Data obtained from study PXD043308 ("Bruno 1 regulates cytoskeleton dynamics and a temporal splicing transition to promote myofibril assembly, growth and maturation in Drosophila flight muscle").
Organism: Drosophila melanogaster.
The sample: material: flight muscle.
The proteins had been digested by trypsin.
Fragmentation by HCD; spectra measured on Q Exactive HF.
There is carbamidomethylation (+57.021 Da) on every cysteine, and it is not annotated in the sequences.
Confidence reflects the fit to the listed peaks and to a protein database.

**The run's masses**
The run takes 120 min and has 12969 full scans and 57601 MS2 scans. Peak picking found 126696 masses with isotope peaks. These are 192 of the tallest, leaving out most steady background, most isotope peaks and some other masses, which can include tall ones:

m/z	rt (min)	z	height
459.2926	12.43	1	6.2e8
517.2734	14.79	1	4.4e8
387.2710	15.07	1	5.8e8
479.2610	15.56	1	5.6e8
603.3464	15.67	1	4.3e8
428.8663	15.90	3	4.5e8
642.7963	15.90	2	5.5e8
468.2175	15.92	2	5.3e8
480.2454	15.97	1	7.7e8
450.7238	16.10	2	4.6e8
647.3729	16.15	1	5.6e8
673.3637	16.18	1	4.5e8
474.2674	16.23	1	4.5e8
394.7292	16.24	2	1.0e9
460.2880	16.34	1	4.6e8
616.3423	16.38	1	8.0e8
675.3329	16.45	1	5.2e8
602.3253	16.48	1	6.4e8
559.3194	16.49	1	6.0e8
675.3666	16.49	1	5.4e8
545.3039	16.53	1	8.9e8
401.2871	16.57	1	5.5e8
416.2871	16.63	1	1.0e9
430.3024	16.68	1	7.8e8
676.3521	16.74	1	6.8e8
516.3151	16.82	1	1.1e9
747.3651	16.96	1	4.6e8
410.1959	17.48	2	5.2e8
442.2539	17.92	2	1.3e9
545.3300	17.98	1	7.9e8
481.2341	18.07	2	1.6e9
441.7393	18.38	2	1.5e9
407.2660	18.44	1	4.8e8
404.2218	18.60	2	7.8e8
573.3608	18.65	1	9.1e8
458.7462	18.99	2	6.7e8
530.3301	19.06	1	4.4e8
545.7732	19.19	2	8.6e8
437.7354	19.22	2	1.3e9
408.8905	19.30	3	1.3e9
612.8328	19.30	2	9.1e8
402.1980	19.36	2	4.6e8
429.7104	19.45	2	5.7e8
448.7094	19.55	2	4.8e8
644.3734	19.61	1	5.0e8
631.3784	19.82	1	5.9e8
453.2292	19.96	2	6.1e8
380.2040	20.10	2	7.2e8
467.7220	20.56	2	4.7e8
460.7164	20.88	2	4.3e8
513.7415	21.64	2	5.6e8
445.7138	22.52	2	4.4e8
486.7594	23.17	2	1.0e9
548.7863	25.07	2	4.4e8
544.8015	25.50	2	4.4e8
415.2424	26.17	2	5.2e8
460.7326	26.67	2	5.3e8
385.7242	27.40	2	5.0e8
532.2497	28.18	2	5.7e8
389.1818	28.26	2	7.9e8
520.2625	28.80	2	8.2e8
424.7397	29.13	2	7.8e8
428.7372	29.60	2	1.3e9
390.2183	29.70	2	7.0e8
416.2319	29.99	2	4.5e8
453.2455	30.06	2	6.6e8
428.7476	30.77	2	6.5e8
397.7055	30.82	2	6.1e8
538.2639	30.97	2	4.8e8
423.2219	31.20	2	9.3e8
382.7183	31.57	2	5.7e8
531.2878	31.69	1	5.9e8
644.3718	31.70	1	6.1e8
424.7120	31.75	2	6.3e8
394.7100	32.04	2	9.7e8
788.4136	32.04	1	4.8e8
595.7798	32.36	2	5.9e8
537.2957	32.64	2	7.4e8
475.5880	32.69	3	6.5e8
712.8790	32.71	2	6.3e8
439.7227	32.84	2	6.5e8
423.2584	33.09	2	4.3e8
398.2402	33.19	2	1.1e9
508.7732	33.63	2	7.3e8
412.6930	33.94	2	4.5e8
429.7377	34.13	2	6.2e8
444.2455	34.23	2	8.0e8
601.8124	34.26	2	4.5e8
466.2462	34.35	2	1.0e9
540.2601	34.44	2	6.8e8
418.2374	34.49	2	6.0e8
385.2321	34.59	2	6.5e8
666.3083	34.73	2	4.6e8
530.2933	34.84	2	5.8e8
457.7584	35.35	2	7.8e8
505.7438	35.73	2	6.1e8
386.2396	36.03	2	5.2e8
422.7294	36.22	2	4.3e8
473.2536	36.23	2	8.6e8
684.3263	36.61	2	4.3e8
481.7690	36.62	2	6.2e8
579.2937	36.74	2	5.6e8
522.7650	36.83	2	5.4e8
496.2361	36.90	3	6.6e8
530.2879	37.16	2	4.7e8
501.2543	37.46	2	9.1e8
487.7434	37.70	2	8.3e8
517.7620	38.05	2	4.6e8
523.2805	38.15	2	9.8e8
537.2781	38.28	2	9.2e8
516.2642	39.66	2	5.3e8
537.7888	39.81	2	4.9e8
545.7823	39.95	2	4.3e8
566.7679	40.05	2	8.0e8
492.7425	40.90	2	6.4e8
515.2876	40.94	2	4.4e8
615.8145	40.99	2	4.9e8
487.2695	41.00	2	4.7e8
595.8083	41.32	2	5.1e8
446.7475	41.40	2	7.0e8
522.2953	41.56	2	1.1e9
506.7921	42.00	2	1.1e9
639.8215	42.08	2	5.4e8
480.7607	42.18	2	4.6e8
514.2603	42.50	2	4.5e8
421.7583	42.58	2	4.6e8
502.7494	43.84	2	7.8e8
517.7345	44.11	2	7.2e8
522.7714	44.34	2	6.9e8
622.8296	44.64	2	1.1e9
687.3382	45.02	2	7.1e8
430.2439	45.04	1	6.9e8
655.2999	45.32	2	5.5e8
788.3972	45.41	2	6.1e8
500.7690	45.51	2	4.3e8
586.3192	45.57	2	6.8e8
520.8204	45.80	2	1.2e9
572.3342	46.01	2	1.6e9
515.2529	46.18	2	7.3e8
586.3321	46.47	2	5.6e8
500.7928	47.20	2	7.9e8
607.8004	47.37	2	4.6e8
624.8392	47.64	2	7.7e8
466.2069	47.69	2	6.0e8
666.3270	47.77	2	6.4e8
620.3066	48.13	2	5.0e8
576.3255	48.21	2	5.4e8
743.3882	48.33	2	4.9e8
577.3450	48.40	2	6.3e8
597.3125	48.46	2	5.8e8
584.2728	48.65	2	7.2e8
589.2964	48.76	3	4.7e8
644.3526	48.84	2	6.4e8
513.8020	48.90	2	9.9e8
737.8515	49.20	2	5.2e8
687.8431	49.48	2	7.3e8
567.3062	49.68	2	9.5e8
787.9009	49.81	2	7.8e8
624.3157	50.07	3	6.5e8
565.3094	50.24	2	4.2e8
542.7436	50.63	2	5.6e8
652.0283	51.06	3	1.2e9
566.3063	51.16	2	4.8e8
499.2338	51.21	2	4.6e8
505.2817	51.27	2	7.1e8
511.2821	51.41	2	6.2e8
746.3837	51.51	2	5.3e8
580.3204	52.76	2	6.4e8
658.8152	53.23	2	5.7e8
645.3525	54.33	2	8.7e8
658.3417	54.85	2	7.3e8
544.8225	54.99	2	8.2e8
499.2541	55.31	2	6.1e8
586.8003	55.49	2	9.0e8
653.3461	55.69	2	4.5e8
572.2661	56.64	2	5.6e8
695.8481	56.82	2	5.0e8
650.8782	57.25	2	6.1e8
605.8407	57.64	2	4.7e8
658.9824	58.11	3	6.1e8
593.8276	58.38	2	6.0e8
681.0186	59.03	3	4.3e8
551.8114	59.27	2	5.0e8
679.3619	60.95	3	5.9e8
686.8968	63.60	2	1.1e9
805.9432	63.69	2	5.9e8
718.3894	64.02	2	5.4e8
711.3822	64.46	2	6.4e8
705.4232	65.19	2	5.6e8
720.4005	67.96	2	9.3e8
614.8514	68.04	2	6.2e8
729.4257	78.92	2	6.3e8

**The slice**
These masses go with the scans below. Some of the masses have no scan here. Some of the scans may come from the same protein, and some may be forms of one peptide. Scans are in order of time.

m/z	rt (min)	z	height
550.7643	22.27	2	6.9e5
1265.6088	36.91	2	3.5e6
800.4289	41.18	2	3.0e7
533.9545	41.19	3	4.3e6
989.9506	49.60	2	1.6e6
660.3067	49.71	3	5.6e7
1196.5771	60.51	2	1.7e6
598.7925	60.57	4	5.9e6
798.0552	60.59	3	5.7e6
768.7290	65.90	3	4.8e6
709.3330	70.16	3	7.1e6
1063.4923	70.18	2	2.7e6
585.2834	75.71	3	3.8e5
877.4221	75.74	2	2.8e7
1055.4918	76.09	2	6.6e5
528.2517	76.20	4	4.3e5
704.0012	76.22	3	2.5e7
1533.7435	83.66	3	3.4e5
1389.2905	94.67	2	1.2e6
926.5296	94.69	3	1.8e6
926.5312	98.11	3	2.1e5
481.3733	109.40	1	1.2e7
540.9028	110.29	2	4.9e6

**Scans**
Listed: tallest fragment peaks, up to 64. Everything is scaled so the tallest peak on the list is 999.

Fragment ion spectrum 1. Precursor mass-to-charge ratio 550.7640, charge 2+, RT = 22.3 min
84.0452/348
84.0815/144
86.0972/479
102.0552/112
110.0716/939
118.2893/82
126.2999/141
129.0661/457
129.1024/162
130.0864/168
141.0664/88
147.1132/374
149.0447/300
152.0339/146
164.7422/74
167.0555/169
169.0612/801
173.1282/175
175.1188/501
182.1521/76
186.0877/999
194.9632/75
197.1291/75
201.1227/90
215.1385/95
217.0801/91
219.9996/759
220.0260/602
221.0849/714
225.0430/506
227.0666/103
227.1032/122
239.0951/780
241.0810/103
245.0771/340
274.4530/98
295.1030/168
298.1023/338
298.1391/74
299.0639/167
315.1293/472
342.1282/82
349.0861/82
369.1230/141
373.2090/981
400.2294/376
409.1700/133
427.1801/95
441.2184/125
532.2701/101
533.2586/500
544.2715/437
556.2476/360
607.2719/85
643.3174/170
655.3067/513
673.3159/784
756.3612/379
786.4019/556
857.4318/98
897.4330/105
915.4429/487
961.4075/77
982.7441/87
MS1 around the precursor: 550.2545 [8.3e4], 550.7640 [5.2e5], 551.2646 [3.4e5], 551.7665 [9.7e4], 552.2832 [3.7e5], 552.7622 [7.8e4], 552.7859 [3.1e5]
Best match: GQEIEGNPEK (confidence 99%)
Peaks accounted for:
imm(E-H2O): 84.0452
imm(K-NH3): 84.0815
imm(L/I): 86.0972
imm(E): 102.0552
y1-H2O: 129.1024
y1-NH3: 130.0864
y1: 147.1132
b2-NH3: 169.0612
b2: 186.0877
b3-NH3: 298.1023
b3: 315.1293
y3: 373.2090
y5: 544.2715
y6-H2O: 655.3067
y6: 673.3159
y7: 786.4019
y8-H2O: 897.4330
y8: 915.4429

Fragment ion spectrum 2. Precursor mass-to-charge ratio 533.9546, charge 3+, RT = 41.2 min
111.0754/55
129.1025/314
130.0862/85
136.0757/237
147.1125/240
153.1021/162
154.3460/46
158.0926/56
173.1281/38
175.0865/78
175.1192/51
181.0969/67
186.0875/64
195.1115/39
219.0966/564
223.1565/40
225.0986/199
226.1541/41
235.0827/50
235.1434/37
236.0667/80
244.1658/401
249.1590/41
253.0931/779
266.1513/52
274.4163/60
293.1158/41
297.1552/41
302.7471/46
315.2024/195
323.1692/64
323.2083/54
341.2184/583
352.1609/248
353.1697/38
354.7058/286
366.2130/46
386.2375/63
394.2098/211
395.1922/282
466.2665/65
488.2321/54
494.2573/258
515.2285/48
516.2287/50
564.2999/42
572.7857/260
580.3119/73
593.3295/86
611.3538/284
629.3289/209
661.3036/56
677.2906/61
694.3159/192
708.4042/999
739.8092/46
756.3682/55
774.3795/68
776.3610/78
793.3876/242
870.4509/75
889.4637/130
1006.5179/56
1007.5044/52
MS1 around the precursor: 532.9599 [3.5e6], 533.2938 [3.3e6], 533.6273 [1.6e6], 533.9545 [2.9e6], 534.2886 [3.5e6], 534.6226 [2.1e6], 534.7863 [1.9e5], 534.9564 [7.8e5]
Best match: NANPPAEVVPPQAPAK (confidence 90%); or NANPPAEVVPPQAAPK (confidence 10%)
Two adjacent residues could be the other way round.
Peaks accounted for (first sequence):
y1-H2O: 129.1025
y1-NH3: 130.0862
y1: 147.1125
a2: 158.0926
b2: 186.0875
int(PPA): 266.1513
int(PQA): 297.1552
y3: 315.2024
int(PPQ): 323.1692
y7²⁺: 354.7058
y4: 386.2375
int(PPQA): 394.2098
int(PPAE): 395.1922
int(PPAEV): 494.2573
y12-H2O²⁺: 593.3295
y6: 611.3538
b7-NH3: 677.2906
b7: 694.3159
y7: 708.4042
b8-NH3: 776.3610
b8: 793.3876
Likely interfering peptide: DHVYLQLHHLPPK/3 at m/z 532.96, with y2 244.1658, b2 253.0931, y3 341.2184, b3 352.1609, b4 515.2285, b6 756.3682, b8 1006.5179

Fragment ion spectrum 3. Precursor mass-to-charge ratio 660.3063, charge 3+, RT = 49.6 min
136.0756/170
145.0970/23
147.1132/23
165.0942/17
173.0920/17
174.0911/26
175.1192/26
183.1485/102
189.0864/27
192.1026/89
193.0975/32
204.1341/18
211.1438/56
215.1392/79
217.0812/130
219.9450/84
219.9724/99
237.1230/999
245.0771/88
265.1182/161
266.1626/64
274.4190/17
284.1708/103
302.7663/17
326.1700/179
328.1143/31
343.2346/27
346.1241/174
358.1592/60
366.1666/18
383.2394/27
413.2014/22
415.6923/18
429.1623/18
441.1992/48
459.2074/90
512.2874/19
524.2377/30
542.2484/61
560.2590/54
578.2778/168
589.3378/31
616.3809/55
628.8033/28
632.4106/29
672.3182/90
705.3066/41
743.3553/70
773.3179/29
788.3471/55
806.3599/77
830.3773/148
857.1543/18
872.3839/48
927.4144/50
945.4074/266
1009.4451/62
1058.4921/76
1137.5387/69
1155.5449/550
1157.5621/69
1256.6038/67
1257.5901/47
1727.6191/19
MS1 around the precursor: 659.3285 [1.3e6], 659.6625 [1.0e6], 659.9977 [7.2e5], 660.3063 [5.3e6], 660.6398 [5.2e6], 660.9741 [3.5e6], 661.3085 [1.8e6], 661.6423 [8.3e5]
Best match: TYTDELTPLDSACEVHK (confidence 99%)
Peaks accounted for:
imm(Y): 136.0756
y1: 147.1132
int(PL-CO): 183.1485
int(TD-CO): 189.0864
int(PL): 211.1438
int(LT): 215.1392
int(TD): 217.0812
a2: 237.1230
int(DE): 245.0771
b2: 265.1182
y2-H2O: 266.1626
y2: 284.1708
int(PLD): 326.1700
int(TDE-H2O): 328.1143
int(TDE): 346.1241
int(DEL): 358.1592
b3: 366.1666
y3: 383.2394
int(PLDS): 413.2014
y7²⁺: 415.6923
int(TDEL): 459.2074
y4: 512.2874
y10²⁺: 578.2778
y11²⁺: 628.8033
y5: 672.3182
b6-H2O: 705.3066
y6: 743.3553
b7-H2O: 806.3599
y7: 830.3773
y8-H2O: 927.4144
y8: 945.4074
y9: 1058.4921
y10-H2O: 1137.5387
y10: 1155.5449
y11: 1256.6038

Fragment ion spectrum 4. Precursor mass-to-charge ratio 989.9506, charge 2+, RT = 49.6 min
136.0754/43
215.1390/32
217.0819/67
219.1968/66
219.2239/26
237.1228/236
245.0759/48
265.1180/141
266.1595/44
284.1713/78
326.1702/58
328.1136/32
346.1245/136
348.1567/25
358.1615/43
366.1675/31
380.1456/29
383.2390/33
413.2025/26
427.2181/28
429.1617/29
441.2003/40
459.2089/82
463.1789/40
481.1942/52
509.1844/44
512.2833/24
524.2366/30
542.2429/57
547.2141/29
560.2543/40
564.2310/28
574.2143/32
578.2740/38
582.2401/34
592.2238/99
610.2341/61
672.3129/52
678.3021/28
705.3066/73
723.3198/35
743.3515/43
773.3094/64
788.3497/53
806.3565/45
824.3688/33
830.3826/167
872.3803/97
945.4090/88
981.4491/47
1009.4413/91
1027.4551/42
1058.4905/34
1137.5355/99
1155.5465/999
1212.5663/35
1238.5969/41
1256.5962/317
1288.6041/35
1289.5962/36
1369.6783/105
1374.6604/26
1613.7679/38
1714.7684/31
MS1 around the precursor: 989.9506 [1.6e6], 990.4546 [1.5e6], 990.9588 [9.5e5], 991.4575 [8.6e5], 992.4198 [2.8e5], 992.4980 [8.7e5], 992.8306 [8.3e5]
Same neutral mass as scan 3, at another charge and at about the same time. The peaks in common include that scan's y5, y6, y7, y8, y9, y10, y10²⁺ and y11.
Best match: TYTDELTPLDSACEVHK (confidence 90%)
Peaks accounted for:
imm(Y): 136.0754
int(LT): 215.1390
int(TD): 217.0819
a2: 237.1228
int(DE): 245.0759
b2: 265.1180
y2-H2O: 266.1595
y2: 284.1713
int(PLD): 326.1702
int(TDE-H2O): 328.1136
int(TDE): 346.1245
b3-H2O: 348.1567
int(DEL): 358.1615
b3: 366.1675
int(YTD): 380.1456
y3: 383.2390
int(PLDS): 413.2025
int(TPLD): 427.2181
int(TDEL): 459.2089
b4-H2O: 463.1789
b4: 481.1942
int(YTDE): 509.1844
y4: 512.2833
y10²⁺: 578.2740
a5: 582.2401
b5-H2O: 592.2238
b5: 610.2341
y5: 672.3129
b6-H2O: 705.3066
b6: 723.3198
y6: 743.3515
b7-H2O: 806.3565
b7: 824.3688
y7: 830.3826
y8: 945.4090
p-NH3²⁺: 981.4491
y9: 1058.4905
y10-H2O: 1137.5355
y10: 1155.5465
y11: 1256.5962
b12-H2O: 1289.5962
y12: 1369.6783

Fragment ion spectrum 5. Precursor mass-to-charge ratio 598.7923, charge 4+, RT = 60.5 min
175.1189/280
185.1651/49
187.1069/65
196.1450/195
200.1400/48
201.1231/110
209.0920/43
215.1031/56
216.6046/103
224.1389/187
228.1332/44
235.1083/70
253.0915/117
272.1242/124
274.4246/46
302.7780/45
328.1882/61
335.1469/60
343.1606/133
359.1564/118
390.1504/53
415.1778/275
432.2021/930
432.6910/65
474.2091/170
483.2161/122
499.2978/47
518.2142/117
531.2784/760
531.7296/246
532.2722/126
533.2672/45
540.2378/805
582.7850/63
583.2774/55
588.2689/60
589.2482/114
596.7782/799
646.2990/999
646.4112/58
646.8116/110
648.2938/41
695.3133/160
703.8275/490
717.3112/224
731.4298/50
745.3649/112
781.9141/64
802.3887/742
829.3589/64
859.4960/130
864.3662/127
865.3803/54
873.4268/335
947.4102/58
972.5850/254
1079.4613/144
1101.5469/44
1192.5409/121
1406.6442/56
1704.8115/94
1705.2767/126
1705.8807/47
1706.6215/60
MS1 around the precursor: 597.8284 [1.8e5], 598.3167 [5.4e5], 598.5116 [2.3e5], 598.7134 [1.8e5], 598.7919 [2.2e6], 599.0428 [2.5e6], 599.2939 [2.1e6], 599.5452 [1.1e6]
Best match: DHHQAQFTNLVDIAGVDVPCR (confidence 99%)
Peaks accounted for:
y1: 175.1189
int(VD-CO): 187.1069
int(NL-CO): 200.1400
int(VD): 215.1031
y3²⁺: 216.6046
int(NL): 228.1332
b2: 253.0915
int(GVD): 272.1242
int(LVD): 328.1882
y2: 335.1469
int(AGVD): 343.1606
b6²⁺: 359.1564
b3: 390.1504
y3-NH3: 415.1778
y3: 432.2021
b7²⁺: 432.6910
b8-H2O²⁺: 474.2091
b8²⁺: 483.2161
b4: 518.2142
y4: 531.2784
b9-NH3²⁺: 531.7296
b9²⁺: 540.2378
b10-NH3²⁺: 588.2689
b5: 589.2482
b10²⁺: 596.7782
y5: 646.2990
b12-NH3²⁺: 695.3133
b12²⁺: 703.8275
b6: 717.3112
y6: 745.3649
y7: 802.3887
b7: 864.3662
y8: 873.4268
b8-H2O: 947.4102
b9: 1079.4613
y10: 1101.5469
b10: 1192.5409
b12: 1406.6442

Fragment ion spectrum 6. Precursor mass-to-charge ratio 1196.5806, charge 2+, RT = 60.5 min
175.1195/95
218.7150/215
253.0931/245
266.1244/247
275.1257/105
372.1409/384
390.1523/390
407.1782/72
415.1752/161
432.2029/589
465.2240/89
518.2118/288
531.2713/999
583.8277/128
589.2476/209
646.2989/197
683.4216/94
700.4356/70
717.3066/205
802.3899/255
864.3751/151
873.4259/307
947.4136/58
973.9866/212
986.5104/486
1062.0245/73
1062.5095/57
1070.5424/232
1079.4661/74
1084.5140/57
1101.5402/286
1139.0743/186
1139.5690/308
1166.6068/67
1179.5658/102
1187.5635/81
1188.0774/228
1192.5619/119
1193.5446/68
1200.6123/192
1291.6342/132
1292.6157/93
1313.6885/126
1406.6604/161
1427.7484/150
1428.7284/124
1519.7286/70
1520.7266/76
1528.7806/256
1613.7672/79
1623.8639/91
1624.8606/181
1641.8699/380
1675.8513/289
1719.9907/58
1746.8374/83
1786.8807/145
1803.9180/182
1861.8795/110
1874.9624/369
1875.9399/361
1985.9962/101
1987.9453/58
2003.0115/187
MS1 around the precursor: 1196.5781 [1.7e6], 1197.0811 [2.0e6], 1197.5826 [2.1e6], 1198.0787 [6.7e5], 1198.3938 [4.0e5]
The same neutral mass as scan 5, in a different charge state and at about the same time. The peaks in common include scan 5's b12, y1, y3, y4, y5, y7, y8 and y10.
Best match: DHHQAQFTNLVDIAGVDVPCR (confidence 99%)
Peaks accounted for:
y1: 175.1195
b2: 253.0931
int(HQ): 266.1244
int(HH): 275.1257
b3-H2O: 372.1409
b3: 390.1523
y3-NH3: 415.1752
y3: 432.2029
int(HQAQ): 465.2240
b4: 518.2118
y4: 531.2713
b5: 589.2476
y5: 646.2989
b6: 717.3066
y7: 802.3899
b7: 864.3751
y8: 873.4259
b8-H2O: 947.4136
y9: 986.5104
y19-NH3²⁺: 1062.0245
y19²⁺: 1070.5424
b9: 1079.4661
y10-NH3: 1084.5140
y10: 1101.5402
y20²⁺: 1139.0743
y20²⁺ 13C: 1139.5690
p-H2O²⁺: 1187.5635
p-NH3²⁺: 1188.0774
b10: 1192.5619
y11: 1200.6123
b11: 1291.6342
y12: 1313.6885
b12: 1406.6604
y13: 1427.7484
b13: 1519.7286
b13 13C: 1520.7266
y14: 1528.7806
y15: 1675.8513
y16-NH3: 1786.8807
y16: 1803.9180
b17: 1861.8795
y17: 1874.9624
y18-NH3: 1985.9962
y18: 2003.0115

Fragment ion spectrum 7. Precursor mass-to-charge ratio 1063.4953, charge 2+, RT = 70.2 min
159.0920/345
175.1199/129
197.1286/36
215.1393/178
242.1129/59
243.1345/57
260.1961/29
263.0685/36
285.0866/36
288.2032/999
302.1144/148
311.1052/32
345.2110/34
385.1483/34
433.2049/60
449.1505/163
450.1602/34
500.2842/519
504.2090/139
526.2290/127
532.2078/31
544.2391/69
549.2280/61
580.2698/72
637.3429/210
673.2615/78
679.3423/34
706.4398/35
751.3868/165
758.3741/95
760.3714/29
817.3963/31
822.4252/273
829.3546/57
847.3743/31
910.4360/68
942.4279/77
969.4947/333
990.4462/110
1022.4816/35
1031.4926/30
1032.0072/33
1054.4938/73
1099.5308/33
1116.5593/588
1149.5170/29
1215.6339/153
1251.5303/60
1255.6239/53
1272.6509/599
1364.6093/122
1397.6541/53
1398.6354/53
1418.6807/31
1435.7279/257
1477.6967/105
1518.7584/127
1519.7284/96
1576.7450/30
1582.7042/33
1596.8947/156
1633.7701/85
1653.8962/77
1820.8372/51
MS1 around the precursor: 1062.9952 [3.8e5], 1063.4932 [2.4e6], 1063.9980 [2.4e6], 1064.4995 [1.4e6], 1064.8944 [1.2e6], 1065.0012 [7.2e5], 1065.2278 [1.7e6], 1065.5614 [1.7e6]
Best match: EIWDM(+15.99)YGVFFANHPDLR (confidence 99%)
Peaks accounted for:
imm(W): 159.0920
y1: 175.1199
a2: 215.1393
b2: 243.1345
int(DM(+15.99)): 263.0685
y2: 288.2032
int(WD): 302.1144
int(M(+15.99)Y): 311.1052
int(WDM(+15.99)): 449.1505
y4: 500.2842
b4-H2O: 526.2290
b4: 544.2391
y5: 637.3429
b5-H2O: 673.2615
y6: 751.3868
y7: 822.4252
y15-CH4SO²⁺: 910.4360
y15²⁺: 942.4279
y8: 969.4947
p-CH4SO²⁺: 1031.4926
p-H2O²⁺: 1054.4938
y9-NH3: 1099.5308
y9: 1116.5593
y10: 1215.6339
y11-NH3: 1255.6239
y11: 1272.6509
y12-NH3: 1418.6807
y12: 1435.7279
y13-CH4SO: 1518.7584
y14-CH4SO: 1633.7701

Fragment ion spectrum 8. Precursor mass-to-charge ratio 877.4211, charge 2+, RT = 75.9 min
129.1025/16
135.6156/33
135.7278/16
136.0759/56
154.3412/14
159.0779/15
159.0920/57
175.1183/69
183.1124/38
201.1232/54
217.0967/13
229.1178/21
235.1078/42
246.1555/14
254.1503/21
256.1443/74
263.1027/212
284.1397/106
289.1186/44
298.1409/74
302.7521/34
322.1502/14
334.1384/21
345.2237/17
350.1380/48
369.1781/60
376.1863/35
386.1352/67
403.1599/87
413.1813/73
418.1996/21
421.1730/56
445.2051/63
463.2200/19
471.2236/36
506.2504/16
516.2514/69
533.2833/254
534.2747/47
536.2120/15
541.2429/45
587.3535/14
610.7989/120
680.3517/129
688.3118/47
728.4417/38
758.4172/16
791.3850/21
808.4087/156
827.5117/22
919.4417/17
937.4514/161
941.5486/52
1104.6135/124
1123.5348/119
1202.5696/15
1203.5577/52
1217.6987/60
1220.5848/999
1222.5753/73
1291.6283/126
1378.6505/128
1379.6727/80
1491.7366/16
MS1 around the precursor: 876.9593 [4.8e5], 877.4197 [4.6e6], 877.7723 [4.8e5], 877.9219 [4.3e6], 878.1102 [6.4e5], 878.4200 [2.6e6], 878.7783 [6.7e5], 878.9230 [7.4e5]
Best match: FDLSAPWEQFPNFR (confidence 99%)
Peaks accounted for:
int(SA): 159.0779
imm(W): 159.0920
y1: 175.1183
int(LS-H2O): 183.1124
int(LS): 201.1232
int(DL): 229.1178
a2: 235.1078
int(PW-CO): 256.1443
b2: 263.1027
int(PW): 284.1397
b3: 376.1863
int(PWE): 413.1813
b4-H2O: 445.2051
b4: 463.2200
b5-H2O: 516.2514
y4: 533.2833
int(PWEQ): 541.2429
y9²⁺: 610.7989
y5: 680.3517
int(PWEQF): 688.3118
y6-NH3: 791.3850
y6: 808.4087
y7-H2O: 919.4417
y7: 937.4514
y8: 1123.5348
y9-H2O: 1202.5696
b10-H2O: 1203.5577
y9: 1220.5848
y10: 1291.6283
y11: 1378.6505
y12: 1491.7366

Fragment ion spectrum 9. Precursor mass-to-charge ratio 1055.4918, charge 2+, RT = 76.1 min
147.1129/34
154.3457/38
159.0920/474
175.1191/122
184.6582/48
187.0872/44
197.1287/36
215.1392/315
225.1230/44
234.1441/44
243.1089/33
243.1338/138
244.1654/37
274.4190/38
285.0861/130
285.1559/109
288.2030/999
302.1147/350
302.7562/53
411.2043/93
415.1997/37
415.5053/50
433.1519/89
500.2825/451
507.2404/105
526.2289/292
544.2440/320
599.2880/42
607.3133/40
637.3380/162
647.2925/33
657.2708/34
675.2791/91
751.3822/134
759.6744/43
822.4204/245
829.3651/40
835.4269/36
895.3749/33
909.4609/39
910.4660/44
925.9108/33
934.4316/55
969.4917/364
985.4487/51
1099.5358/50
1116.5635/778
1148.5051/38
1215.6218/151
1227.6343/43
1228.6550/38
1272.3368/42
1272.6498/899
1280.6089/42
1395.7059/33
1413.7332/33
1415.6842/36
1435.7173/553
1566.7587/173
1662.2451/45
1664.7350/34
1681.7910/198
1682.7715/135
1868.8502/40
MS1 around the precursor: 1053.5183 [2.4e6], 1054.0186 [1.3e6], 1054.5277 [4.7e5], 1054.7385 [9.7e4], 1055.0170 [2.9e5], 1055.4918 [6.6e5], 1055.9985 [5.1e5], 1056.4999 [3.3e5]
Against scan 7, this peptide measures about 16.01 Da lighter. The peaks in common include that scan's y5, y6, y7, y8, y9, y10, y11 and y12. Moved by the same mass, divided by the ion's charge: that scan's y15²⁺ to 934.4316.
Best match: EIWDMYGVFFANHPDLR (confidence 99%)
Peaks accounted for:
imm(W): 159.0920
y1: 175.1191
a2: 215.1392
b2-H2O: 225.1230
b2: 243.1338
y2: 288.2030
int(WD): 302.1147
b3-H2O: 411.2043
int(IWD): 415.1997
int(WDM): 433.1519
y4: 500.2825
b4-H2O: 526.2289
b4: 544.2440
y5: 637.3380
b5-H2O: 657.2708
b5: 675.2791
y6: 751.3822
y7: 822.4204
b7: 895.3749
y15-NH3²⁺: 925.9108
y15²⁺: 934.4316
y8: 969.4917
y9-NH3: 1099.5358
y9: 1116.5635
y10: 1215.6218
y11: 1272.6498
y12: 1435.7173
y13: 1566.7587
y14-NH3: 1664.7350
y14: 1681.7910

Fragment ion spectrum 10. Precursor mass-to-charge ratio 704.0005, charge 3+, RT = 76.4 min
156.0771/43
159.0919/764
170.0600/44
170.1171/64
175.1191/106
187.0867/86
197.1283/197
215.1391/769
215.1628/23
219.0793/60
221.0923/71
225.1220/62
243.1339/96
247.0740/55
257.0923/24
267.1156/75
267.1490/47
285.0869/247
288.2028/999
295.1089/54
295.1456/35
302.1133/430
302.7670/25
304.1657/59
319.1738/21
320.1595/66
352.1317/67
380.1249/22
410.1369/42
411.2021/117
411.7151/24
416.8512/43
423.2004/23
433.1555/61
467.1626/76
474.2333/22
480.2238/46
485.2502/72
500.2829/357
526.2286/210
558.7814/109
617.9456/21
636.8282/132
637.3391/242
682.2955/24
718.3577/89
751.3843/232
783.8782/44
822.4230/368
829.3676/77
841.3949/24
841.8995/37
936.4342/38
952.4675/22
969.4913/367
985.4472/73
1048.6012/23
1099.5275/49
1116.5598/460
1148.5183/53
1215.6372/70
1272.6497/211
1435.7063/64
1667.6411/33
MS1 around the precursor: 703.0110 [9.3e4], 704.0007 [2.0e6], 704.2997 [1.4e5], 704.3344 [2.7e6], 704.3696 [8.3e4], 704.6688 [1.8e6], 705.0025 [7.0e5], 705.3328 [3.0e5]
Same neutral mass as scan 9, in a different charge state and at about the same time. Shared peaks include scan 9's y5, y6, y7, y8, y9, y10, y11 and y12.
Best match: EIWDMYGVFFANHPDLR (confidence 99%)
Peaks accounted for:
imm(W): 159.0919
y1: 175.1191
a2: 215.1391
int(DM-CO): 219.0793
int(YG): 221.0923
b2-H2O: 225.1220
b2: 243.1339
int(DM): 247.0740
int(MY-CO): 267.1156
int(FF-CO): 267.1490
y2: 288.2028
int(MY): 295.1089
int(FF): 295.1456
int(WD): 302.1133
int(GVF): 304.1657
y5²⁺: 319.1738
int(YGV): 320.1595
int(MYG): 352.1317
int(DMY): 410.1369
b3-H2O: 411.2021
y7²⁺: 411.7151
int(WDM): 433.1555
int(DMYG): 467.1626
int(FFAN): 480.2238
y8²⁺: 485.2502
y4: 500.2829
b4-H2O: 526.2286
y9²⁺: 558.7814
y11²⁺: 636.8282
y5: 637.3391
y12²⁺: 718.3577
y6: 751.3843
y13²⁺: 783.8782
y7: 822.4230
y14²⁺: 841.3949
y14²⁺ 13C: 841.8995
y8-NH3: 952.4675
y8: 969.4913
y9-NH3: 1099.5275
y9: 1116.5598
y10: 1215.6372
y11: 1272.6497
y12: 1435.7063

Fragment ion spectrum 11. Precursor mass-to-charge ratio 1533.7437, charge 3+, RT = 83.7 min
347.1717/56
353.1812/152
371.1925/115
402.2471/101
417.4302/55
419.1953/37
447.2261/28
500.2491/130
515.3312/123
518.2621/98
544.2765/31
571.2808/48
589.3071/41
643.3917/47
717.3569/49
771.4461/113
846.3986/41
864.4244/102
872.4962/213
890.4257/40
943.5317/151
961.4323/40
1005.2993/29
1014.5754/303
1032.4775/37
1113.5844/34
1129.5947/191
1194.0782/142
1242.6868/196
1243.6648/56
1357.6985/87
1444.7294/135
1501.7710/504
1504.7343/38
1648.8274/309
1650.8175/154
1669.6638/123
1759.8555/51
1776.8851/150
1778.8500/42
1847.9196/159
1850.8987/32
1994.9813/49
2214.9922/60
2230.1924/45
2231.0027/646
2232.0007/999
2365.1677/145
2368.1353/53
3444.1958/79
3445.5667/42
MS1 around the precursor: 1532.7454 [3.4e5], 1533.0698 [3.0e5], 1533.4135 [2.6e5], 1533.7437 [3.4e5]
Best match: unassigned

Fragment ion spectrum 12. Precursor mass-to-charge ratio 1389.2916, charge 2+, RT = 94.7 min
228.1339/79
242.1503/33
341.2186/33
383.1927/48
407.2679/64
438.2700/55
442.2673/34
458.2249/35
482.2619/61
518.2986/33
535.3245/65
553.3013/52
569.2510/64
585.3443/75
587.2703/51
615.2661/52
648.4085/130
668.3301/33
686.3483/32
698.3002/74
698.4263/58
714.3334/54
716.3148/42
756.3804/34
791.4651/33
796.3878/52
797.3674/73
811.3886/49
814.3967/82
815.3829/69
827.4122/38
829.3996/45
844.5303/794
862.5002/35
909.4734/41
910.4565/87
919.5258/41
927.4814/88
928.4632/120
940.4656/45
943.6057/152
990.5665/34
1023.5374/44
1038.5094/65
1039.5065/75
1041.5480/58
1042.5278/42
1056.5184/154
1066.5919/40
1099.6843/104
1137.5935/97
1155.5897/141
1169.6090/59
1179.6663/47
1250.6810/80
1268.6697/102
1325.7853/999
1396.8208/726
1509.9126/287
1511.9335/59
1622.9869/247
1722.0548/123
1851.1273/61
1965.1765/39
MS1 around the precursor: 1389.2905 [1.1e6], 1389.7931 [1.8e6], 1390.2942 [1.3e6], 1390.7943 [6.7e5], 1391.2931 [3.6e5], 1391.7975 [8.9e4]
Best match: VQLTAGDELEVLIAPEGVVPVLQFLK (confidence 98%)
Peaks accounted for:
b2: 228.1339
int(QL): 242.1503
b3: 341.2186
int(PEGV): 383.1927
y3: 407.2679
int(PVLQ): 438.2700
b4: 442.2673
int(PEGVV): 482.2619
y4-NH3: 518.2986
y4: 535.3245
b6-NH3: 553.3013
int(PVLQF): 585.3443
y5: 648.4085
b7-NH3: 668.3301
int(PVLQFL): 698.4263
b8-H2O: 796.3878
b8-NH3: 797.3674
b8: 814.3967
y7: 844.5303
b9-H2O: 909.4734
b9-NH3: 910.4565
b9: 927.4814
y8: 943.6057
b10-H2O: 1038.5094
b10-NH3: 1039.5065
b10: 1056.5184
y10: 1099.6843
b11-H2O: 1137.5935
b11: 1155.5897
b12: 1268.6697
y12: 1325.7853
y13: 1396.8208
y14: 1509.9126
y15: 1622.9869
y16: 1722.0548

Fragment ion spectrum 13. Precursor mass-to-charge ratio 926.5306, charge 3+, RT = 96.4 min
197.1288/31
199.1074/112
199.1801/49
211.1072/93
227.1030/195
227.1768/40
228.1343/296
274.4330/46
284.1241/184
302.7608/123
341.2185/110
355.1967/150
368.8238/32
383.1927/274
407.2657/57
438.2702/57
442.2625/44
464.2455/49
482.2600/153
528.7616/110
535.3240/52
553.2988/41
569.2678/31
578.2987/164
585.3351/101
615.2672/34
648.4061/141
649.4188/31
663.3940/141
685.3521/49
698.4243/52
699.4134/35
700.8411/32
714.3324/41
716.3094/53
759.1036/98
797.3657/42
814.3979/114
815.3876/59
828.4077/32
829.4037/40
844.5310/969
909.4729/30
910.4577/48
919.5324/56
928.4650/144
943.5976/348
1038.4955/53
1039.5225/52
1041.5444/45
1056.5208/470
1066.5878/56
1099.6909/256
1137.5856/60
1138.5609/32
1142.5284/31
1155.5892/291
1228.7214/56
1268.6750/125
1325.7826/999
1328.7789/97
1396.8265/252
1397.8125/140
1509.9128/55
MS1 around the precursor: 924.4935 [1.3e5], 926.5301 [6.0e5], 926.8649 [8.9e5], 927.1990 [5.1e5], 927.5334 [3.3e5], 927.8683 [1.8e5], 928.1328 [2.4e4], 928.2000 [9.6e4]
The same neutral mass as scan 12, in a different charge state, but 2 min later. Shared peaks include that scan's y4, y5, y7, y8, y10, y12, y13 and y14.
Best match: VQLTAGDELEVLIAPEGVVPVLQFLK (confidence 99%)
Peaks accounted for:
int(VP): 197.1288
int(PE-CO): 199.1074
int(LI-CO): 199.1801
b2-NH3: 211.1072
int(PE): 227.1030
int(LI): 227.1768
b2: 228.1343
int(PEG): 284.1241
b3: 341.2185
int(PEGV): 383.1927
y3: 407.2657
int(PVLQ): 438.2702
b4: 442.2625
int(PEGVV): 482.2600
y4: 535.3240
b6-NH3: 553.2988
y5: 648.4061
y12²⁺: 663.3940
b7: 685.3521
int(PVLQFL): 698.4243
b8-NH3: 797.3657
b8: 814.3979
y7: 844.5310
b9-H2O: 909.4729
b9-NH3: 910.4577
y8: 943.5976
b10: 1056.5208
y10: 1099.6909
b11-H2O: 1137.5856
b11-NH3: 1138.5609
b11: 1155.5892
y11: 1228.7214
b12: 1268.6750
y12: 1325.7826
y13: 1396.8265
y14: 1509.9128

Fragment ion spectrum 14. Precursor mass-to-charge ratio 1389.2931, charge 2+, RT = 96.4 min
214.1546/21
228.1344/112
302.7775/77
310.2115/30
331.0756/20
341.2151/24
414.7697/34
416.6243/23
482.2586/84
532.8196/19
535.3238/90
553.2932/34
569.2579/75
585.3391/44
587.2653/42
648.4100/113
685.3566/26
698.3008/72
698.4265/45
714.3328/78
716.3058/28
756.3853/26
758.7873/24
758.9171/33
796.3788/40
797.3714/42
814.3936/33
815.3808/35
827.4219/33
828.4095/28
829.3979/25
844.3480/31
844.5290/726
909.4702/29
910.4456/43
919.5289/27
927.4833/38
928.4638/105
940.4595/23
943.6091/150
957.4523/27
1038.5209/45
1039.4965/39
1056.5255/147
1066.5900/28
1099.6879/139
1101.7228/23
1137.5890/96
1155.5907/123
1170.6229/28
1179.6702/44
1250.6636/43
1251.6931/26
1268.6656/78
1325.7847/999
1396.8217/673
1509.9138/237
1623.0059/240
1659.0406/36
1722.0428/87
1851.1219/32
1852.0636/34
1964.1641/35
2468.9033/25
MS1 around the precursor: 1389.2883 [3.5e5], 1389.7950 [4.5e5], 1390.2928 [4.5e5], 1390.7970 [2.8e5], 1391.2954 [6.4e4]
The same neutral mass as scan 13, in a different charge state and at about the same time. Shared peaks include that scan's y4, y5, y7, y8, y10, y12, y13 and y14.
Best match: VQLTAGDELEVLIAPEGVVPVLQFLK (confidence 98%)
Peaks accounted for:
b2: 228.1344
int(PVL): 310.2115
b3: 341.2151
int(PEGVV): 482.2586
y4: 535.3238
b6-NH3: 553.2932
int(PVLQF): 585.3391
y5: 648.4100
b7: 685.3566
int(PVLQFL): 698.4265
b8-H2O: 796.3788
b8-NH3: 797.3714
b8: 814.3936
y7: 844.5290
b9-H2O: 909.4702
b9-NH3: 910.4456
b9: 927.4833
y8: 943.6091
b10-H2O: 1038.5209
b10-NH3: 1039.4965
b10: 1056.5255
y10: 1099.6879
b11-H2O: 1137.5890
b11: 1155.5907
b12-H2O: 1250.6636
b12: 1268.6656
y12: 1325.7847
y13: 1396.8217
y14: 1509.9138
y15: 1623.0059
y16: 1722.0428
y17: 1851.1219
y18: 1964.1641

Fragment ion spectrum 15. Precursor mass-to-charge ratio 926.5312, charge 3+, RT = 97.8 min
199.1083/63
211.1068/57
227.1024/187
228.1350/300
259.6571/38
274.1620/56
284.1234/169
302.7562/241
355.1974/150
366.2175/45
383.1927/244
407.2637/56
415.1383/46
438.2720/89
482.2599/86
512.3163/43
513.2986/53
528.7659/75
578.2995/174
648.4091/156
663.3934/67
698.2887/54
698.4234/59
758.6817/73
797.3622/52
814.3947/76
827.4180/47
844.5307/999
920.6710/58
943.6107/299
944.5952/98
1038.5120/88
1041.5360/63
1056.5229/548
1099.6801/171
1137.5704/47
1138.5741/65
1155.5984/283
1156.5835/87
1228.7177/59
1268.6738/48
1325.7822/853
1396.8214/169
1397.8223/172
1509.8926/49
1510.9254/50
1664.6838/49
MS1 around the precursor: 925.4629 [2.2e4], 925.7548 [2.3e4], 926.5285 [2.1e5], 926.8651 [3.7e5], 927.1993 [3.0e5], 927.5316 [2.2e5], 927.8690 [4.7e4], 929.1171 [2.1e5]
The same neutral mass as scan 14, at another charge. Recurring here: scan 14's b12, y5, y7, y8, y10, y12, y13 and y14.
Best match: VQLTAGDELEVLIAPEGVVPVLQFLK (confidence 99%)
Peaks accounted for:
int(PE-CO): 199.1083
b2-NH3: 211.1068
int(PE): 227.1024
b2: 228.1350
y4-NH3²⁺: 259.6571
int(PEG): 284.1234
int(PEGV): 383.1927
y3: 407.2637
int(PVLQ): 438.2720
int(PEGVV): 482.2599
b5: 513.2986
y5: 648.4091
y12²⁺: 663.3934
int(PVLQFL): 698.4234
b8-NH3: 797.3622
b8: 814.3947
y7: 844.5307
y8: 943.6107
b10-H2O: 1038.5120
b10: 1056.5229
y10: 1099.6801
b11-H2O: 1137.5704
b11-NH3: 1138.5741
b11: 1155.5984
y11: 1228.7177
b12: 1268.6738
y12: 1325.7822
y13: 1396.8214
y13 13C: 1397.8223
y14: 1509.8926

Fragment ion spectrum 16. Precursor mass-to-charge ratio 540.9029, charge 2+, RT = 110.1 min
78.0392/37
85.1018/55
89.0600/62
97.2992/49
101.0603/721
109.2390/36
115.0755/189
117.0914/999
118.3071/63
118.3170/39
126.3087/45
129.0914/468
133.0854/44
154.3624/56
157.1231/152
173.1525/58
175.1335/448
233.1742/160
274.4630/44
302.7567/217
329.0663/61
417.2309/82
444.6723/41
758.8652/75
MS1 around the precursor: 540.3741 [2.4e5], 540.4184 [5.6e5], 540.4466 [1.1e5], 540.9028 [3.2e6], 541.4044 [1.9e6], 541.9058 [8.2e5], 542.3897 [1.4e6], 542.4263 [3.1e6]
Best match: no peptide assigned

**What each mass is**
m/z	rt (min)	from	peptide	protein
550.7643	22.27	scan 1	GQEIEGNPEK	Mitochondrial assembly of ribosomal large subunit protein 1 (Q9W0F9)
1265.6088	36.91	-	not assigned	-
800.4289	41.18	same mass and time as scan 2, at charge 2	NANPPAEVVPPQAPAK	ND-30
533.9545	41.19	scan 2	NANPPAEVVPPQAPAK	ND-30
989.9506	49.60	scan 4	TYTDELTPLDSACEVHK	ND-30
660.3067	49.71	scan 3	TYTDELTPLDSACEVHK	ND-30
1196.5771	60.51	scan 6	DHHQAQFTNLVDIAGVDVPCR	ND-30
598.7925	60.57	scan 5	DHHQAQFTNLVDIAGVDVPCR	ND-30
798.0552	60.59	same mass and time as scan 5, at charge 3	DHHQAQFTNLVDIAGVDVPCR	ND-30
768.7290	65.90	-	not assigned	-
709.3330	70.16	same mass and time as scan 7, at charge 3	EIWDM(+15.99)YGVFFANHPDLR	ND-30
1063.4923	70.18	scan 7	EIWDM(+15.99)YGVFFANHPDLR	ND-30
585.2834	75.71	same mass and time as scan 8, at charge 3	FDLSAPWEQFPNFR	ND-30
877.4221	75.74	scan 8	FDLSAPWEQFPNFR	ND-30
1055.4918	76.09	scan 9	EIWDMYGVFFANHPDLR	ND-30
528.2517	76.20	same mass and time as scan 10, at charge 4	EIWDMYGVFFANHPDLR	ND-30
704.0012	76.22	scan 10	EIWDMYGVFFANHPDLR	ND-30
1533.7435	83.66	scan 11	not assigned	-
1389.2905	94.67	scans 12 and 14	VQLTAGDELEVLIAPEGVVPVLQFLK	ND-30
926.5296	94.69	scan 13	VQLTAGDELEVLIAPEGVVPVLQFLK	ND-30
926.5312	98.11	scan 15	VQLTAGDELEVLIAPEGVVPVLQFLK	ND-30
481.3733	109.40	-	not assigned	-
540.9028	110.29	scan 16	not assigned	-

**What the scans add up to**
- Scans 2, 3, 4, 5, 6, 7, 8, 9, 10, 12, 13, 14 and 15: 6 peptides of NADH dehydrogenase [ubiquinone] iron-sulfur protein 3, mitochondrial (ND-30, Q9VZU4). These scans cover residues 78-124, 147-163, 171-187 and 235-264 of its 265 residues.